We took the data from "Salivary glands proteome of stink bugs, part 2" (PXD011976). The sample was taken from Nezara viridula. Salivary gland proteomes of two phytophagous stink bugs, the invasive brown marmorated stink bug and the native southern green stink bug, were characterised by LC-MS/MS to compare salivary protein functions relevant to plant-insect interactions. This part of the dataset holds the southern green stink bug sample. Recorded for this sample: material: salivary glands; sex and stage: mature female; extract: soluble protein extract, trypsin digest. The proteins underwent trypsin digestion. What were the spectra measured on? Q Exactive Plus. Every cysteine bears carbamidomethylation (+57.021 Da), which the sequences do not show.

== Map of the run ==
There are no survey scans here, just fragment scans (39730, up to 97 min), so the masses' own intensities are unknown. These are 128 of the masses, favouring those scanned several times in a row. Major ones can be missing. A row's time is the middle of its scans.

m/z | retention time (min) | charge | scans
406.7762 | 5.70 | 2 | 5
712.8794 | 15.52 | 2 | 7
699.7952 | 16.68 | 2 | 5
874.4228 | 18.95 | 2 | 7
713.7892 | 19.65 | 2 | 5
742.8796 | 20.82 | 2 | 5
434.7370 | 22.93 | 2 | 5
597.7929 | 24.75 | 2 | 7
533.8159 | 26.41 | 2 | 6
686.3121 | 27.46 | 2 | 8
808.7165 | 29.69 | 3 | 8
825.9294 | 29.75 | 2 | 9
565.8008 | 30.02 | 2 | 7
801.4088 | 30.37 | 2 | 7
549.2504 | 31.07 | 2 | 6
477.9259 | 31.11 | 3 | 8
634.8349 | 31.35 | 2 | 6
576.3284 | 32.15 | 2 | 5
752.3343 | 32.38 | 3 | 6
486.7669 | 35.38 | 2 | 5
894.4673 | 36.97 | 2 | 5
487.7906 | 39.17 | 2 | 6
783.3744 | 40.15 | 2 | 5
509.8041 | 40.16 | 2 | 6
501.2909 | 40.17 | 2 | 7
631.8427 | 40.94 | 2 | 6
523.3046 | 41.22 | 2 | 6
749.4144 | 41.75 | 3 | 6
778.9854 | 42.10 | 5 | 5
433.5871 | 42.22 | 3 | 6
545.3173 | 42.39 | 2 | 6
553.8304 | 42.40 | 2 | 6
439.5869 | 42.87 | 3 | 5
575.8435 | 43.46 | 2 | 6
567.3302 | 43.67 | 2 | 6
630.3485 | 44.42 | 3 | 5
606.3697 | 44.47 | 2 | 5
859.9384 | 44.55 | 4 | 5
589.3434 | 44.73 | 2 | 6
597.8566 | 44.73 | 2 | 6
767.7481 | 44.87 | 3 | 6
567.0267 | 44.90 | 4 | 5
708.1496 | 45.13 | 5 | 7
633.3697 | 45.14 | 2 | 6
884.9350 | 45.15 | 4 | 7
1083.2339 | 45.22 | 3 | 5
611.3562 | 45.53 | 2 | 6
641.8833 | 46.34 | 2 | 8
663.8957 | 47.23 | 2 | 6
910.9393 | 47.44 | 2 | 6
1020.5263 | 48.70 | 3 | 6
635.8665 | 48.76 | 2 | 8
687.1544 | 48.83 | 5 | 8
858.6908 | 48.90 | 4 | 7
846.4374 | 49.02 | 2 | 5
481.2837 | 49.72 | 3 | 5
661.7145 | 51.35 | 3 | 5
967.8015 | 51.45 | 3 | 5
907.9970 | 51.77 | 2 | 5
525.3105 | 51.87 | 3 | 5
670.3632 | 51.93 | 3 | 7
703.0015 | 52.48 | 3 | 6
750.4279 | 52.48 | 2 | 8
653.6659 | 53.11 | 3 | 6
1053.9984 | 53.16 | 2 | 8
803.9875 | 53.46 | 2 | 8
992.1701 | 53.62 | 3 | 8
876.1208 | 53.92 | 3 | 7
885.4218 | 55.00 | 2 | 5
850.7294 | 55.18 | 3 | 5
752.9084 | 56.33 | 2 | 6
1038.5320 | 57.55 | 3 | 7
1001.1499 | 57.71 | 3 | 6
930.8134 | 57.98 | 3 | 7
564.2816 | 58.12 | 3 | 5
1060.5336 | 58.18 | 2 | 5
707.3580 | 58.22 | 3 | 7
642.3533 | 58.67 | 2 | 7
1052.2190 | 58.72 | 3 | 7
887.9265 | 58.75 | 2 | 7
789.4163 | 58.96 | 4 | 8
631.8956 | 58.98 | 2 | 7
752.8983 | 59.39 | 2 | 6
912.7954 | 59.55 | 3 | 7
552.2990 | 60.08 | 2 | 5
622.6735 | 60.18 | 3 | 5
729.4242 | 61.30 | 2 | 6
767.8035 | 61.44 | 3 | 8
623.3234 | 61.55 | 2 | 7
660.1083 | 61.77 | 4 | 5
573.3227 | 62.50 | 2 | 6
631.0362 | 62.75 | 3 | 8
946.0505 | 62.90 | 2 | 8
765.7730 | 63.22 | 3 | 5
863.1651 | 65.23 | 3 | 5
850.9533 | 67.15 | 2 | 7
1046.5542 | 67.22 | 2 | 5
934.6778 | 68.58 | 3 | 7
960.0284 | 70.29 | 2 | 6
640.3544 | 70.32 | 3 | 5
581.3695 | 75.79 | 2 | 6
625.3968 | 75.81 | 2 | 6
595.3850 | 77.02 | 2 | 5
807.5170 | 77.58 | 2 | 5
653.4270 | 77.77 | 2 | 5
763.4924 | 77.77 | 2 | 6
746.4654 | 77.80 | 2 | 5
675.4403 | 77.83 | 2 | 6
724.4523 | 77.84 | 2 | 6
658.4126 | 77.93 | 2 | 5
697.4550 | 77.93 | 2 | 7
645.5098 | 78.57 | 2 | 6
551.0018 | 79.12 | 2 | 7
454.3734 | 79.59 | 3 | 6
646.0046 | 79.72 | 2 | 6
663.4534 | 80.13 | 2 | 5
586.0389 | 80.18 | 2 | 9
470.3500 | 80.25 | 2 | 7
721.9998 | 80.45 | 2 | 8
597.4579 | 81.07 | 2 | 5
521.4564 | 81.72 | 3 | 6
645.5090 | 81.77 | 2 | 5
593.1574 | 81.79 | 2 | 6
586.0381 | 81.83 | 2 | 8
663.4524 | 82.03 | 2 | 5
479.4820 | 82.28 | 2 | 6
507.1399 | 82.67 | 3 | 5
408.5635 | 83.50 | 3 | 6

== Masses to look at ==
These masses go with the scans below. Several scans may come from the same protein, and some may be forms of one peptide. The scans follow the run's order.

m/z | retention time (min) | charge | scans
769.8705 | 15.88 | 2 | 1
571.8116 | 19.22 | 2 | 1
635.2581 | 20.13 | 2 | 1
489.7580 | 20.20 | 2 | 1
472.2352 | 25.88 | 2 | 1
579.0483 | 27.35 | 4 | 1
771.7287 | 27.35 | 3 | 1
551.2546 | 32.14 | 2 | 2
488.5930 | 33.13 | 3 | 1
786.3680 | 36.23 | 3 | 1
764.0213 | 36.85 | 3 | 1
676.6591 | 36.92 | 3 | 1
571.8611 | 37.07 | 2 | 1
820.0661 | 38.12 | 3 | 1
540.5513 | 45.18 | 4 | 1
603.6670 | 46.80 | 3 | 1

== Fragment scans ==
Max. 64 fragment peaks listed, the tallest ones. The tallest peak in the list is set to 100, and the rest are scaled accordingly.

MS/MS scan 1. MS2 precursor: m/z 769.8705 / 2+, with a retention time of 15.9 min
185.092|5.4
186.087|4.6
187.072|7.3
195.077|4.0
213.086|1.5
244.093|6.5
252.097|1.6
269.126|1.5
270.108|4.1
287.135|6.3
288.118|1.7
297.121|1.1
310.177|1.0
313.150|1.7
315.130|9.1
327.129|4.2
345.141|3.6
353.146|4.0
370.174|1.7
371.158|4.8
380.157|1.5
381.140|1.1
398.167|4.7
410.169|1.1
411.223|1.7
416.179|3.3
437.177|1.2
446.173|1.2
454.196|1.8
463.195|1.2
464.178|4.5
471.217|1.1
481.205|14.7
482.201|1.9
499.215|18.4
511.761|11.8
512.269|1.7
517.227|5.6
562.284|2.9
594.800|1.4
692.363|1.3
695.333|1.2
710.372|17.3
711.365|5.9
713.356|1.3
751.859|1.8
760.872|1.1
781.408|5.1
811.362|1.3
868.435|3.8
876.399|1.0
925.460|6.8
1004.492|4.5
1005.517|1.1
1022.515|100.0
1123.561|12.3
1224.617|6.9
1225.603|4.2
Suggested sequence: AGGETTPGSAPTTTYK, very strong, 99%
Source protein: Ribose-phosphate pyrophosphokinase 2 (NEZAVI_LOCUS722, A0A9P0E038)
Ions assigned: 186.09 -> b3, 187.07 -> internal GE, 244.09 -> internal GGE, 270.11 -> internal GET-H2O, 287.14 -> a4, 288.12 -> internal GET, 297.12 -> b4-H2O, 310.18 -> y2, 313.15 -> internal PGSA, 315.13 -> b4, 345.14 -> internal GGET, 398.17 -> b5-H2O, 411.22 -> y3, 416.18 -> b5, 499.22 -> b6-H2O, 511.76 -> y10 2+, 512.27 -> y4, 517.23 -> b6, 562.28 -> y11 2+, 692.36 -> y6-H2O, 710.37 -> y6, 760.87 -> prec-H2O 2+, 781.41 -> y7, 811.36 -> b10-H2O, 868.44 -> y8, 925.46 -> y9, 1004.49 -> y10-H2O, 1022.52 -> y10, 1123.56 -> y11, 1224.62 -> y12

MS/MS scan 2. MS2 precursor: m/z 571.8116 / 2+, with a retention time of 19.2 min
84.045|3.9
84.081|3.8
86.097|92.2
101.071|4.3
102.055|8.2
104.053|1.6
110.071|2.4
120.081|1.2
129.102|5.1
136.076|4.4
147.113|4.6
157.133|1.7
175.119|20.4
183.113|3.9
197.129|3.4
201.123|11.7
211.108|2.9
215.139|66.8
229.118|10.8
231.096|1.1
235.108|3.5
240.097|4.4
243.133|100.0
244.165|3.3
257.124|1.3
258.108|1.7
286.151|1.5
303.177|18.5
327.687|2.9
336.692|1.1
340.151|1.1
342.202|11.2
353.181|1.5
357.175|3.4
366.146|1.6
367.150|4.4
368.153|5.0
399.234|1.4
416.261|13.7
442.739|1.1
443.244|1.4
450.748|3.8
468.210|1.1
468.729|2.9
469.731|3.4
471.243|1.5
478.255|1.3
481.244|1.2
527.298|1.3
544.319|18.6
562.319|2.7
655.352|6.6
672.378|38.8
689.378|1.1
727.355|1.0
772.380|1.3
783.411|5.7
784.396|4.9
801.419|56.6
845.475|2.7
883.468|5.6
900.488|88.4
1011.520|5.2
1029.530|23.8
Suggested sequence: IEVEQQIQR, very strong, 99%
Source protein: Beta-mannosidase (NEZAVI_LOCUS14676, A0A9P0HRG0)
Ions assigned: 84.05 -> Imm-E-H2O, 86.10 -> Imm-L/I, 101.07 -> Imm-Q, 102.06 -> Imm-E, 175.12 -> y1, 201.12 -> internal EV-CO, 211.11 -> internal EV-H2O, 215.14 -> a2, 229.12 -> internal EV, 240.10 -> internal EQ-H2O, 243.13 -> b2, 257.12 -> internal QQ, 258.11 -> internal EQ, 286.15 -> y2-NH3, 303.18 -> y2, 336.69 -> y5 2+, 342.20 -> b3, 357.18 -> internal VEQ, 399.23 -> y3-NH3, 416.26 -> y3, 450.75 -> y7 2+, 471.24 -> b4, 544.32 -> y4, 655.35 -> y5-NH3, 672.38 -> y5, 727.36 -> b6, 783.41 -> y6-H2O, 784.40 -> y6-NH3, 801.42 -> y6, 883.47 -> y7-NH3, 900.49 -> y7, 1011.52 -> y8-H2O, 1029.53 -> y8

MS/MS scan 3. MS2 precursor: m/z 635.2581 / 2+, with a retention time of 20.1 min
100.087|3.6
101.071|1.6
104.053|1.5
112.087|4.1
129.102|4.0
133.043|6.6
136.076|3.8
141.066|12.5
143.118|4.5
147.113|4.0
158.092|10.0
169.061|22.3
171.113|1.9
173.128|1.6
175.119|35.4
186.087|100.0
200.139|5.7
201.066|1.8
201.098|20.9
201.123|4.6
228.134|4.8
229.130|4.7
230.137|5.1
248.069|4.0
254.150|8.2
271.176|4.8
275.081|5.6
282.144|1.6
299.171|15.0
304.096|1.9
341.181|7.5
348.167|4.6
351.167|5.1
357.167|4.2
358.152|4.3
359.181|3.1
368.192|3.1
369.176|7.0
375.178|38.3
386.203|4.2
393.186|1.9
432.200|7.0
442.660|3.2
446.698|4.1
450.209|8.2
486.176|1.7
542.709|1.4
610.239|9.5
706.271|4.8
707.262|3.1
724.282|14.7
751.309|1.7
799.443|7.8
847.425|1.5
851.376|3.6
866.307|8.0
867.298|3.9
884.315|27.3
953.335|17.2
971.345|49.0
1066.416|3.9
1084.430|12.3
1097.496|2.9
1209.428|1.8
Suggested sequence: no confident match

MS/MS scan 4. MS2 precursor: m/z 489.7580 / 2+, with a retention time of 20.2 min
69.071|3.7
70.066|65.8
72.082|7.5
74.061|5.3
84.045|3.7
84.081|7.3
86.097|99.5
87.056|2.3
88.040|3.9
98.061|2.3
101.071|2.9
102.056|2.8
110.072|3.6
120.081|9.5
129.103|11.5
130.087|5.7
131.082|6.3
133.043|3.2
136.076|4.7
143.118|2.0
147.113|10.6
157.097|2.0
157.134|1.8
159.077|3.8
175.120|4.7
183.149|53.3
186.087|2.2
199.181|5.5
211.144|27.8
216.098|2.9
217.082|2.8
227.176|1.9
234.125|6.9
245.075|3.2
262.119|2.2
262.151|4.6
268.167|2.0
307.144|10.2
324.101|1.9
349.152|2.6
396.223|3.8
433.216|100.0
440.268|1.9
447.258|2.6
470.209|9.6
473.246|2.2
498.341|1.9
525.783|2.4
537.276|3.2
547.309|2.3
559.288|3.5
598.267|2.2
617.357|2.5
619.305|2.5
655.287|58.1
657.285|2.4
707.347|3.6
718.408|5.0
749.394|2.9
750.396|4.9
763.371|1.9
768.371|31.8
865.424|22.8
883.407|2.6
Suggested sequence: IPIGQYCK, very strong, 99%
Source protein: Beta-mannosidase (NEZAVI_LOCUS14676, A0A9P0HRG0)
Ions assigned: 70.07 -> Imm-P, 84.05 -> Imm-Q-NH3, 84.08 -> Imm-K-NH3, 86.10 -> Imm-L/I, 101.07 -> Imm-Q, 129.10 -> y1-H2O, 130.09 -> y1-NH3, 133.04 -> Imm-C(cam), 136.08 -> Imm-Y, 147.11 -> y1, 183.15 -> a2, 186.09 -> internal GQ, 211.14 -> b2, 268.17 -> internal PIG, 307.14 -> y2, 324.10 -> internal YC, 349.15 -> internal GQY, 396.22 -> internal PIGQ, 433.22 -> y7 2+, 470.21 -> y3, 559.29 -> internal PIGQY, 598.27 -> y4, 655.29 -> y5, 768.37 -> y6, 865.42 -> y7

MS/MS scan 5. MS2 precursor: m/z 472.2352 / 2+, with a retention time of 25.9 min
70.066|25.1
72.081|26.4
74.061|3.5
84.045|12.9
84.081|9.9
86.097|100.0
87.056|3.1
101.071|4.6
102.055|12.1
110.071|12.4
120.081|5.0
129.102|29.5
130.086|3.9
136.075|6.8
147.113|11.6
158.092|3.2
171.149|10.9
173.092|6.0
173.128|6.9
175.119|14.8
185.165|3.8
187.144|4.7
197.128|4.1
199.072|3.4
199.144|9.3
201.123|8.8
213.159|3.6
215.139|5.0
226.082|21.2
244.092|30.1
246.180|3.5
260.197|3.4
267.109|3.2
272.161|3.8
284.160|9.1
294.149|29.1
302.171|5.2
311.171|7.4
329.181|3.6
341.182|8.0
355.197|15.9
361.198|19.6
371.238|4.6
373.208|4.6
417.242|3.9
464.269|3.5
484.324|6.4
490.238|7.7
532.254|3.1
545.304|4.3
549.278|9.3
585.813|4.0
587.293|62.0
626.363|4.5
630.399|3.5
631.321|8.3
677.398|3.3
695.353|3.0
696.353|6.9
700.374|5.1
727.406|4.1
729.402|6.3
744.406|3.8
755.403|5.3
Suggested sequence: ENIPEWR, very strong, 99%
Source protein: Ribose-phosphate pyrophosphokinase 2 (NEZAVI_LOCUS722, A0A9P0E038)
Ions assigned: 70.07 -> Imm-P, 84.05 -> Imm-E-H2O, 86.10 -> Imm-L/I, 87.06 -> Imm-N, 102.06 -> a1, 158.09 -> y1-NH3, 175.12 -> y1, 226.08 -> b2-H2O, 244.09 -> b2, 294.15 -> y4 2+, 329.18 -> a3, 361.20 -> y2, 490.24 -> y3, 587.29 -> y4, 700.37 -> y5

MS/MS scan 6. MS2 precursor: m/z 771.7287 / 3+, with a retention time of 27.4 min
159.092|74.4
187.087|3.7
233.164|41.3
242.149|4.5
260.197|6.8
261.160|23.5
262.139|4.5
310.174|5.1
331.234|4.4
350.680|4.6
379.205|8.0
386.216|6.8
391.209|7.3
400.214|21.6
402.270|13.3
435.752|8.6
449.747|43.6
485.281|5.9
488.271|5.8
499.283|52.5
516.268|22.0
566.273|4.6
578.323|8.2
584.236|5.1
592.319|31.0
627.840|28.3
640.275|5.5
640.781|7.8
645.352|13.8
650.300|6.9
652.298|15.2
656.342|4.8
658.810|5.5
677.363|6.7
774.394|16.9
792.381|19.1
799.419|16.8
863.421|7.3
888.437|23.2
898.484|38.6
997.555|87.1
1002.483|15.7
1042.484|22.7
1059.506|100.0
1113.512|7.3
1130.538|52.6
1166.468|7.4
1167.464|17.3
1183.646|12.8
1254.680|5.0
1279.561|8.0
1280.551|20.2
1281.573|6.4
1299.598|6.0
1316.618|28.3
Suggested sequence: LQHHPSVVVWAGNNENEAALK, very strong, 99%
Source protein: Beta-mannosidase (NEZAVI_LOCUS14676, A0A9P0HRG0)
Ions assigned: 159.09 -> Imm-W, 242.15 -> b2, 260.20 -> y2, 331.23 -> y3, 350.68 -> b6 2+, 379.21 -> b3, 391.21 -> b7-H2O 2+, 400.21 -> b7 2+, 402.27 -> y4, 449.75 -> b8 2+, 488.27 -> a4, 499.28 -> b9 2+, 516.27 -> b4, 592.32 -> b10 2+, 627.84 -> b11 2+, 645.35 -> y6, 650.30 -> y12-NH3 2+, 656.34 -> b12 2+, 658.81 -> y12 2+, 774.39 -> y7, 799.42 -> b7, 888.44 -> y8, 898.48 -> b8, 997.56 -> b9, 1002.48 -> y9, 1042.48 -> y10-NH3, 1059.51 -> y10, 1113.51 -> y11-NH3, 1130.54 -> y11, 1183.65 -> b10, 1254.68 -> b11, 1299.60 -> y12-NH3, 1316.62 -> y12

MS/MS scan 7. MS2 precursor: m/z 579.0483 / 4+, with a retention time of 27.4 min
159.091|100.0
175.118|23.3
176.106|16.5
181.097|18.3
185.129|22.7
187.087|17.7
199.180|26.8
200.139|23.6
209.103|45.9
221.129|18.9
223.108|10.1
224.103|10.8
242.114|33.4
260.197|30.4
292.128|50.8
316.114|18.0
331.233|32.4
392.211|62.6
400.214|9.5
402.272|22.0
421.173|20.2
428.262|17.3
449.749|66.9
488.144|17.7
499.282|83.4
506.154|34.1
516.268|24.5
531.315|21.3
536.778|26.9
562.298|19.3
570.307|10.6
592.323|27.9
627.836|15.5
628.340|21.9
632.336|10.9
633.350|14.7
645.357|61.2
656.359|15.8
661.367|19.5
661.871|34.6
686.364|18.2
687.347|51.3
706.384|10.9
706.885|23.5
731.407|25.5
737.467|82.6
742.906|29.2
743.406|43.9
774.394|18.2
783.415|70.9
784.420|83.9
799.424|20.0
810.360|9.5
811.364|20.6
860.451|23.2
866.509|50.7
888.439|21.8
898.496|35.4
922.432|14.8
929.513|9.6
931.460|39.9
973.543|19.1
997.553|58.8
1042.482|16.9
Same neutral mass as scan 6, in a different charge state and at about the same time. Recurring here: scan 6's b10 2+, b11 2+, y2, y3, y4, y6, y7 and y8.
Suggested sequence: LQHHPSVVVWAGNNENEAALK, very strong, 99%
Source protein: Beta-mannosidase (NEZAVI_LOCUS14676, A0A9P0HRG0)
Ions assigned: 159.09 -> Imm-W, 260.20 -> y2, 331.23 -> y3, 400.21 -> b7 2+, 402.27 -> y4, 449.75 -> b8 2+, 499.28 -> b9 2+, 516.27 -> b4, 531.32 -> y5, 592.32 -> b10 2+, 627.84 -> b11 2+, 628.34 -> b11 2+ isotope, 645.36 -> y6, 656.36 -> b12 2+, 774.39 -> y7, 799.42 -> b7, 888.44 -> y8, 898.50 -> b8, 997.55 -> b9, 1042.48 -> y10-NH3

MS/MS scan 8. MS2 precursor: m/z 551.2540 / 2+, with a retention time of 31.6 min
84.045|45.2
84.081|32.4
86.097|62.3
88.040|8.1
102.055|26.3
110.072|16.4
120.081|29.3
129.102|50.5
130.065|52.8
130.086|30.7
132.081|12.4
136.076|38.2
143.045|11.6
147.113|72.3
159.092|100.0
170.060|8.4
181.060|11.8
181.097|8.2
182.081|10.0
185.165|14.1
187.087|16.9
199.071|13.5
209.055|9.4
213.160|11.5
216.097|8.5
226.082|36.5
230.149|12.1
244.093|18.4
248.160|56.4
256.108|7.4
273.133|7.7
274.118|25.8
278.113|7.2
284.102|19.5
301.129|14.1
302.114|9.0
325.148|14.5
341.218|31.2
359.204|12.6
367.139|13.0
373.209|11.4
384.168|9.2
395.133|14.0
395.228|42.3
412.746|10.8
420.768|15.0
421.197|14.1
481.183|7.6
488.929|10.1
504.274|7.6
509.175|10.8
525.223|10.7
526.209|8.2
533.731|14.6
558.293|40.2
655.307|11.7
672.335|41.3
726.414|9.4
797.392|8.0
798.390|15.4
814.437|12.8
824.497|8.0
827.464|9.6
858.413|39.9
Suggested sequence: ENWNYFTK, very strong, 99%
Source protein: Beta-mannosidase (NEZAVI_LOCUS14676, A0A9P0HRG0)
Ions assigned: 84.05 -> Imm-E-H2O, 84.08 -> Imm-K-NH3, 102.06 -> a1, 120.08 -> Imm-F, 129.10 -> y1-H2O, 130.09 -> y1-NH3, 136.08 -> Imm-Y, 147.11 -> y1, 159.09 -> Imm-W, 216.10 -> a2, 226.08 -> b2-H2O, 230.15 -> y2-H2O, 244.09 -> b2, 248.16 -> y2, 273.13 -> internal NW-CO, 278.11 -> internal NY, 301.13 -> internal NW, 395.23 -> y3, 421.20 -> y6-NH3 2+, 526.21 -> b4-H2O, 558.29 -> y4, 655.31 -> y5-NH3, 672.34 -> y5, 858.41 -> y6

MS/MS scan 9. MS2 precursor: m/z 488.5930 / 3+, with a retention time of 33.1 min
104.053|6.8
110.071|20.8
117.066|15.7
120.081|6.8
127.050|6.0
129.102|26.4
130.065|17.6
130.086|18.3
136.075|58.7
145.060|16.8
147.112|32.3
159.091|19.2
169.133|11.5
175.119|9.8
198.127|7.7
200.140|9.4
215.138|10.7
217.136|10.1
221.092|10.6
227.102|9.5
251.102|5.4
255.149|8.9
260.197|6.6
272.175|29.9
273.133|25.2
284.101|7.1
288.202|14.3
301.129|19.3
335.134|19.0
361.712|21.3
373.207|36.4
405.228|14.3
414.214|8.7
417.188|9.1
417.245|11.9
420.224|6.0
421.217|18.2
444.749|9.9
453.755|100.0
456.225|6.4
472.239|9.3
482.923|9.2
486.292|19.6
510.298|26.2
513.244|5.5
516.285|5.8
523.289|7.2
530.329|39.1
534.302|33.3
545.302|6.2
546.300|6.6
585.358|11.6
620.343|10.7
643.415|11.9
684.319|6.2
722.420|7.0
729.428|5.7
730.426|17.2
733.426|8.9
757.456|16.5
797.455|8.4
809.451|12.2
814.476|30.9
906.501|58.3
Suggested sequence: GSNWIPSHVLPEK, very strong, 99%
Source protein: Beta-mannosidase (NEZAVI_LOCUS14676, A0A9P0HRG0)
Ions assigned: 110.07 -> Imm-H, 117.07 -> a2, 127.05 -> b2-H2O, 129.10 -> y1-H2O, 130.09 -> y1-NH3, 145.06 -> b2, 147.11 -> y1, 159.09 -> Imm-W, 227.10 -> internal PE, 273.13 -> internal NW-CO, 301.13 -> internal NW, 361.71 -> y6 2+, 373.21 -> y3, 405.23 -> y7 2+, 414.21 -> internal NWI, 421.22 -> internal PSHV, 444.75 -> y8-H2O 2+, 453.76 -> y8 2+, 486.29 -> y4, 510.30 -> y9 2+, 534.30 -> internal PSHVL, 585.36 -> y5, 722.42 -> y6, 809.45 -> y7, 906.50 -> y8
Looks chimeric with: YGNILEIR, 2+, precursor 489.27. Ions: 175.12 -> y1, 221.09 -> b2, 288.20 -> y2, 335.13 -> b3, 417.25 -> y3, 530.33 -> y4, 643.42 -> y5, 757.46 -> y6, 814.48 -> y7

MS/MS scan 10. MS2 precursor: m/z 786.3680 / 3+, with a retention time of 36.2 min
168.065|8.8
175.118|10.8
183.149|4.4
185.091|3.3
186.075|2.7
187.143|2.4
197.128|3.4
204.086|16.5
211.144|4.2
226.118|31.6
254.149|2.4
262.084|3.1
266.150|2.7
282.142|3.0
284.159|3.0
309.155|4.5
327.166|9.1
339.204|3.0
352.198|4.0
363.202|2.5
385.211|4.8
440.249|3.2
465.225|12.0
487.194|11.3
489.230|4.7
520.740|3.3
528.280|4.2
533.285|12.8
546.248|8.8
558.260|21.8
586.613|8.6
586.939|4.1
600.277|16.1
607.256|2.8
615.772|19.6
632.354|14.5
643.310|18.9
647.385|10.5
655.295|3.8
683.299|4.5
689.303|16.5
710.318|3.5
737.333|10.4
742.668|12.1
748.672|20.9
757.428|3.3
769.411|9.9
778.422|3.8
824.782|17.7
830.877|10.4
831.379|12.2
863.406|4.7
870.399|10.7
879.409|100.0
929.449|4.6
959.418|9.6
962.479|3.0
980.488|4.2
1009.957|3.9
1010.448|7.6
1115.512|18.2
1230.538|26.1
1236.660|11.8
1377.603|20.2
Suggested sequence: IPQTCPPSVFN[+0.9840]GECHVNMLR, very strong, 99%
Source protein: Beta-mannosidase (NEZAVI_LOCUS14676, A0A9P0HRG0)
Ions assigned: 175.12 -> y1, 183.15 -> a2, 185.09 -> internal PS, 211.14 -> b2, 226.12 -> internal PQ, 262.08 -> internal TC, 266.15 -> internal PSV-H2O, 282.14 -> internal PPS, 284.16 -> internal PSV, 309.16 -> internal PQT-H2O, 327.17 -> internal PQT, 339.20 -> b3, 385.21 -> y6 2+, 440.25 -> b4, 465.23 -> y7 2+, 487.19 -> internal PQTC, 520.74 -> y8-H2O 2+, 528.28 -> internal PPSVF, 533.29 -> y4, 558.26 -> y9 2+, 600.28 -> b5, 607.26 -> y10-NH3 2+, 615.77 -> y10 2+, 632.35 -> y5, 643.31 -> internal PPSVFN[+0.9840], 689.30 -> y11 2+, 748.67 -> y19 3+, 769.41 -> y6, 830.88 -> y14 2+, 831.38 -> y14 2+ isotope, 863.41 -> b8-H2O, 870.40 -> y15-H2O 2+, 879.41 -> y15 2+, 929.45 -> y7, 959.42 -> y16 2+, 962.48 -> b9-H2O, 980.49 -> b9, 1009.96 -> y17 2+, 1115.51 -> y9, 1230.54 -> y10, 1377.60 -> y11

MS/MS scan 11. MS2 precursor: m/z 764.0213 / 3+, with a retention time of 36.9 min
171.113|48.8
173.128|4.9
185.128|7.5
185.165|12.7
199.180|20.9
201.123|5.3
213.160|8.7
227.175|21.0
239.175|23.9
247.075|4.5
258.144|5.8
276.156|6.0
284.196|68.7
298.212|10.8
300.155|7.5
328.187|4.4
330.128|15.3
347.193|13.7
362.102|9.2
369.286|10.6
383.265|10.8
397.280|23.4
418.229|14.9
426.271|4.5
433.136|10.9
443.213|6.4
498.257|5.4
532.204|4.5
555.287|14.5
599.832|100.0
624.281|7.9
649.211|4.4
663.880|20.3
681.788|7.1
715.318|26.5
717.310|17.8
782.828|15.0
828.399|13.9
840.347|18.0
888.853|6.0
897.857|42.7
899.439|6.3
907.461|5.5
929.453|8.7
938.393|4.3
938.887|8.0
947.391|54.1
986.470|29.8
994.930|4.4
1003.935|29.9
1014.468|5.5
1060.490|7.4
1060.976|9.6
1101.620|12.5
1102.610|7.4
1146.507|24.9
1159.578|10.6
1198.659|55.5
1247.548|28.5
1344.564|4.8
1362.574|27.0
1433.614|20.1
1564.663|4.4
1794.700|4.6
Suggested sequence: VAILVDDMADTCGTICHAAEK, very strong, 99%
Source protein: Ribose-phosphate pyrophosphokinase 2 (NEZAVI_LOCUS722, A0A9P0E038)
Ions assigned: 171.11 -> b2, 185.13 -> internal AI, 185.17 -> internal LV-CO, 199.18 -> internal IL-CO, 213.16 -> internal LV, 227.18 -> internal IL, 247.08 -> internal DM, 258.14 -> y2-H2O, 276.16 -> y2, 284.20 -> b3, 298.21 -> internal AIL, 328.19 -> internal LVD, 330.13 -> internal VDD, 347.19 -> y3, 362.10 -> internal DDM, 369.29 -> a4, 397.28 -> b4, 418.23 -> y4, 433.14 -> internal DDMA, 443.21 -> internal LVDD, 555.29 -> y5, 624.28 -> y11 2+, 681.79 -> y12 2+, 715.32 -> y6, 717.31 -> y13 2+, 782.83 -> y14 2+, 828.40 -> y7, 840.35 -> y15 2+, 888.85 -> y16-H2O 2+, 897.86 -> y16 2+, 929.45 -> y8, 938.39 -> y17-H2O 2+, 938.89 -> y17-NH3 2+, 947.39 -> y17 2+, 986.47 -> y9, 994.93 -> y18-H2O 2+, 1003.94 -> y18 2+, 1146.51 -> y10, 1247.55 -> y11, 1344.56 -> y12-H2O, 1362.57 -> y12, 1433.61 -> y13, 1564.66 -> y14, 1794.70 -> y16

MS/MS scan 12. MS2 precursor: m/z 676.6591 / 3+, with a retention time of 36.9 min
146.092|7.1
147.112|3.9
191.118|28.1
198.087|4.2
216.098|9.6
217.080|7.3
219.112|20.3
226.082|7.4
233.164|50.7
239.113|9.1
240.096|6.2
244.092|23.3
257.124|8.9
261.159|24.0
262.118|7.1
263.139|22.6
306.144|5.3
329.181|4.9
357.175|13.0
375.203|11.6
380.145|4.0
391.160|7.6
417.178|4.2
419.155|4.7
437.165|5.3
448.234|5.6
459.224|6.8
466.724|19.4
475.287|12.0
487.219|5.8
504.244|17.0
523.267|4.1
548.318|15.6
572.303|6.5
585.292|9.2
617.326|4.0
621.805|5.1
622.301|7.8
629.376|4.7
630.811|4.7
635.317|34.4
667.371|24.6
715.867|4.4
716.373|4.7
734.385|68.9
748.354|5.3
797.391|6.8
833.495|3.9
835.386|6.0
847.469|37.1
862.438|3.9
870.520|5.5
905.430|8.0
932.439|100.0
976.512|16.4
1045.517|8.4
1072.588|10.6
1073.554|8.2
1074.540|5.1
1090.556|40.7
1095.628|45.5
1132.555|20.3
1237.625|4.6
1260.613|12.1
Suggested sequence: FASEYGIQSLPSYHCLR, very strong, 99%
Source protein: Beta-mannosidase (NEZAVI_LOCUS14676, A0A9P0HRG0)
Ions assigned: 191.12 -> a2, 219.11 -> b2, 306.14 -> b3, 329.18 -> internal IQS, 380.15 -> internal SEY, 417.18 -> b4-H2O, 437.17 -> internal SEYG, 448.23 -> y3, 466.72 -> y7 2+, 523.27 -> y8 2+, 585.29 -> y4, 621.81 -> y10-H2O 2+, 622.30 -> y10-NH3 2+, 630.81 -> y10 2+, 715.87 -> y12 2+, 716.37 -> y12 2+ isotope, 748.35 -> y5, 797.39 -> y13 2+, 835.39 -> y6, 905.43 -> y15 2+, 932.44 -> y7, 1045.52 -> y8, 1132.56 -> y9, 1260.61 -> y10

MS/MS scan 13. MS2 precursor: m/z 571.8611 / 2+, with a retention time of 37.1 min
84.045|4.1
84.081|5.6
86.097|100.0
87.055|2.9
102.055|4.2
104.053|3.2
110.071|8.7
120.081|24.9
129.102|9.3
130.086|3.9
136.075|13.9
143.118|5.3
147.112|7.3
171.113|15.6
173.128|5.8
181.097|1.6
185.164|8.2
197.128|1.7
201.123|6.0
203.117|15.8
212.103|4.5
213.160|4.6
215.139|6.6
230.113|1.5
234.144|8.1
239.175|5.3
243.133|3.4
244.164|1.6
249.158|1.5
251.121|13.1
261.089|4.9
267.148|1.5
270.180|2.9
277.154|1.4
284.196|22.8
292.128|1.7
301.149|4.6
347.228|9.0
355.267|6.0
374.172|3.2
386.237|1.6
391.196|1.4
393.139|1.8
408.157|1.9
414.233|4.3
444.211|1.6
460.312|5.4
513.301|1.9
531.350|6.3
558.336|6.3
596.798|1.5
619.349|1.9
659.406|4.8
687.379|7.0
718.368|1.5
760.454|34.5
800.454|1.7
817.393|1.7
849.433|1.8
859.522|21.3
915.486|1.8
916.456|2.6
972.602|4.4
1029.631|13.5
Suggested sequence: LGIDLGKVVTK, strong, 95%
Source protein: Ribose-phosphate pyrophosphokinase 2 (NEZAVI_LOCUS722, A0A9P0E038)
Ions assigned: 84.08 -> Imm-K-NH3, 86.10 -> Imm-L/I, 129.10 -> y1-H2O, 130.09 -> y1-NH3, 143.12 -> a2, 147.11 -> y1, 171.11 -> b2, 173.13 -> internal VT-CO, 201.12 -> internal VT, 284.20 -> b3, 347.23 -> y3, 414.23 -> internal DLGK, 859.52 -> y8, 972.60 -> y9, 1029.63 -> y10

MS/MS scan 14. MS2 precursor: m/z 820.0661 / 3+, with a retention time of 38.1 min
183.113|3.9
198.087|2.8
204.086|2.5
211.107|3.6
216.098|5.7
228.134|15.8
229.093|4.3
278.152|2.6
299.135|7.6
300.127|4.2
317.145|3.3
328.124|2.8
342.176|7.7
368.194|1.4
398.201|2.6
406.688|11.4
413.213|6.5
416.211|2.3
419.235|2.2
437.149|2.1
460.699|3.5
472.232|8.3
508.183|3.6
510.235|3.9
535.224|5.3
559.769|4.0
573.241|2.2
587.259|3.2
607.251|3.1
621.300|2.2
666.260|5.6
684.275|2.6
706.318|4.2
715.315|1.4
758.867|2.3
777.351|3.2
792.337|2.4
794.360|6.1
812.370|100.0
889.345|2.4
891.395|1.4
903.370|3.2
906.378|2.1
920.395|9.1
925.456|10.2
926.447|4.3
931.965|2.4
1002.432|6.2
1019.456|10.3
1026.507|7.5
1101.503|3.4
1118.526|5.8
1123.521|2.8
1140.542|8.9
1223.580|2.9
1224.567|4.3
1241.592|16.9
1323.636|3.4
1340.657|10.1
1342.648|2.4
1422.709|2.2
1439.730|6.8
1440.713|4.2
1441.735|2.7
Suggested sequence: INNACFEAVVVTNTIPQDGHMK, very strong, 99%
Source protein: Ribose-phosphate pyrophosphokinase 2 (NEZAVI_LOCUS722, A0A9P0E038)
Ions assigned: 198.09 -> internal TN-H2O, 211.11 -> b2-NH3, 216.10 -> internal TN, 228.13 -> b2, 229.09 -> internal NN, 278.15 -> y2, 299.14 -> internal TNT-H2O, 300.13 -> internal NNA, 317.15 -> internal TNT, 342.18 -> b3, 406.69 -> y7 2+, 413.21 -> b4, 416.21 -> internal VTNT, 437.15 -> internal CFE, 472.23 -> y4, 508.18 -> internal ACFE, 535.22 -> internal PQDGH, 573.24 -> b5, 587.26 -> y5, 621.30 -> y11 2+, 666.26 -> internal PQDGHM, 715.32 -> y6, 794.36 -> y7-H2O, 812.37 -> y7, 903.37 -> b8-NH3, 920.40 -> b8, 925.46 -> y8, 1002.43 -> b9-NH3, 1019.46 -> b9, 1026.51 -> y9, 1101.50 -> b10-NH3, 1118.53 -> b10, 1123.52 -> y10-NH3, 1140.54 -> y10, 1223.58 -> y11-H2O, 1224.57 -> y11-NH3, 1241.59 -> y11, 1323.64 -> y12-NH3, 1340.66 -> y12, 1422.71 -> y13-NH3, 1439.73 -> y13

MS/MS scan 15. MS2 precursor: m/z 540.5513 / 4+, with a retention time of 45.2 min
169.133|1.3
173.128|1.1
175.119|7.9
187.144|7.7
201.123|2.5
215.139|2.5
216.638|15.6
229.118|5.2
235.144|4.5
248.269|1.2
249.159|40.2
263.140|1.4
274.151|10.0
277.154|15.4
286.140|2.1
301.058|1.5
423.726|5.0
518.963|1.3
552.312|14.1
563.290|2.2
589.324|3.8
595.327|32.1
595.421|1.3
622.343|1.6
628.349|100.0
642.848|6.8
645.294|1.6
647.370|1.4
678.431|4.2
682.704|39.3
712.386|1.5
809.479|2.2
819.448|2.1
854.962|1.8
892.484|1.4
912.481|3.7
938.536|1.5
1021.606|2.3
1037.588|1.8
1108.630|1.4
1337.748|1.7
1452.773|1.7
Suggested sequence: LYVETIRPIVEAIDDTRR, strong, 95%
Source protein: Beta-mannosidase (NEZAVI_LOCUS14676, A0A9P0HRG0)
Ions assigned: 175.12 -> y1, 187.14 -> internal TI-CO, 201.12 -> internal VE-CO, 215.14 -> internal TI, 216.64 -> y3 2+, 229.12 -> internal VE, 235.14 -> internal YV-CO, 249.16 -> a2, 263.14 -> internal YV, 274.15 -> y4 2+, 277.15 -> b2, 423.73 -> y7 2+, 552.31 -> y14 3+, 595.33 -> y15 3+, 628.35 -> y16 3+, 642.85 -> y11 2+, 645.29 -> y5-NH3, 682.70 -> y17 3+, 712.39 -> y12-NH3 2+, 819.45 -> y14-NH3 2+, 892.48 -> y15 2+

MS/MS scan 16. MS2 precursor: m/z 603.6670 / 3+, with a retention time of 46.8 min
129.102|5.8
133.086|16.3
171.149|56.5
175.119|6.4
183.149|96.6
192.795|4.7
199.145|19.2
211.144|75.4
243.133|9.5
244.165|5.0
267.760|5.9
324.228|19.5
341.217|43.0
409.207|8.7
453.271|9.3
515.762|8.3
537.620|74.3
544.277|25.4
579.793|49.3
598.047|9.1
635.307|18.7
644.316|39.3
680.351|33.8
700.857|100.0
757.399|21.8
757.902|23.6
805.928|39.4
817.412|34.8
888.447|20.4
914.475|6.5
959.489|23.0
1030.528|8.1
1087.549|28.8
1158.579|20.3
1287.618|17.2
Suggested sequence: VVPLLEAGAAAHFNMIR, very strong, 99%
Source protein: Beta-mannosidase (NEZAVI_LOCUS14676, A0A9P0HRG0)
Ions assigned: 171.15 -> a2, 175.12 -> y1, 183.15 -> internal PL-CO, 199.15 -> b2, 211.14 -> internal PL, 243.13 -> internal LE, 324.23 -> internal PLL, 409.21 -> y6 2+, 453.27 -> internal PLLE, 515.76 -> y9 2+, 537.62 -> y15 3+, 544.28 -> y10 2+, 579.79 -> y11 2+, 635.31 -> y12-H2O 2+, 644.32 -> y12 2+, 680.35 -> y5, 700.86 -> y13 2+, 757.40 -> y14 2+, 757.90 -> y14 2+ isotope, 805.93 -> y15 2+, 817.41 -> y6, 888.45 -> y7, 959.49 -> y8, 1030.53 -> y9, 1087.55 -> y10, 1158.58 -> y11, 1287.62 -> y12

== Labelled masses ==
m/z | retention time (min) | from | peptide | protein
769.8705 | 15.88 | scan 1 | AGGETTPGSAPTTTYK | Ribose-phosphate pyrophosphokinase 2 (A0A9P0E038)
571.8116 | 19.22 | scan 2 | IEVEQQIQR | Beta-mannosidase (A0A9P0HRG0)
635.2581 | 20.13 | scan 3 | unknown | -
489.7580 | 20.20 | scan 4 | IPIGQYCK | Beta-mannosidase (A0A9P0HRG0)
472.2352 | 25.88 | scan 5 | ENIPEWR | Ribose-phosphate pyrophosphokinase 2 (A0A9P0E038)
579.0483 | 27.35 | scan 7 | LQHHPSVVVWAGNNENEAALK | Beta-mannosidase (A0A9P0HRG0)
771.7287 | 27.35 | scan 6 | LQHHPSVVVWAGNNENEAALK | Beta-mannosidase (A0A9P0HRG0)
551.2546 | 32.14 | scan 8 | ENWNYFTK | Beta-mannosidase (A0A9P0HRG0)
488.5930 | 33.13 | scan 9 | GSNWIPSHVLPEK | Beta-mannosidase (A0A9P0HRG0)
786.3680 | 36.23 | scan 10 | IPQTCPPSVFN[+0.9840]GECHVNMLR | Beta-mannosidase (A0A9P0HRG0)
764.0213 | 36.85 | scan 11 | VAILVDDMADTCGTICHAAEK | Ribose-phosphate pyrophosphokinase 2 (A0A9P0E038)
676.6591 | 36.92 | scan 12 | FASEYGIQSLPSYHCLR | Beta-mannosidase (A0A9P0HRG0)
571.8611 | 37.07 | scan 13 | LGIDLGKVVTK | Ribose-phosphate pyrophosphokinase 2 (A0A9P0E038)
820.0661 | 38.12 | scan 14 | INNACFEAVVVTNTIPQDGHMK | Ribose-phosphate pyrophosphokinase 2 (A0A9P0E038)
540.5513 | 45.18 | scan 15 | LYVETIRPIVEAIDDTRR | Beta-mannosidase (A0A9P0HRG0)
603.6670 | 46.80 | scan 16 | VVPLLEAGAAAHFNMIR | Beta-mannosidase (A0A9P0HRG0)

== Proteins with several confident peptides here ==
- Scans 1, 5, 11, 13 and 14: 5 peptides of Ribose-phosphate pyrophosphokinase 2 (NEZAVI_LOCUS722, A0A9P0E038). These scans cover residues 51-61, 131-146, 208-214, 266-286 and 312-333 of its 369 residues.
- Scans 2, 4, 6, 7, 8, 9, 10, 12, 15 and 16: 9 peptides of Beta-mannosidase (NEZAVI_LOCUS14676, A0A9P0HRG0). These scans cover residues 75-82, 163-182, 351-363, 370-386, 432-461, 481-498, 543-559 and 743-750 of its 877 residues.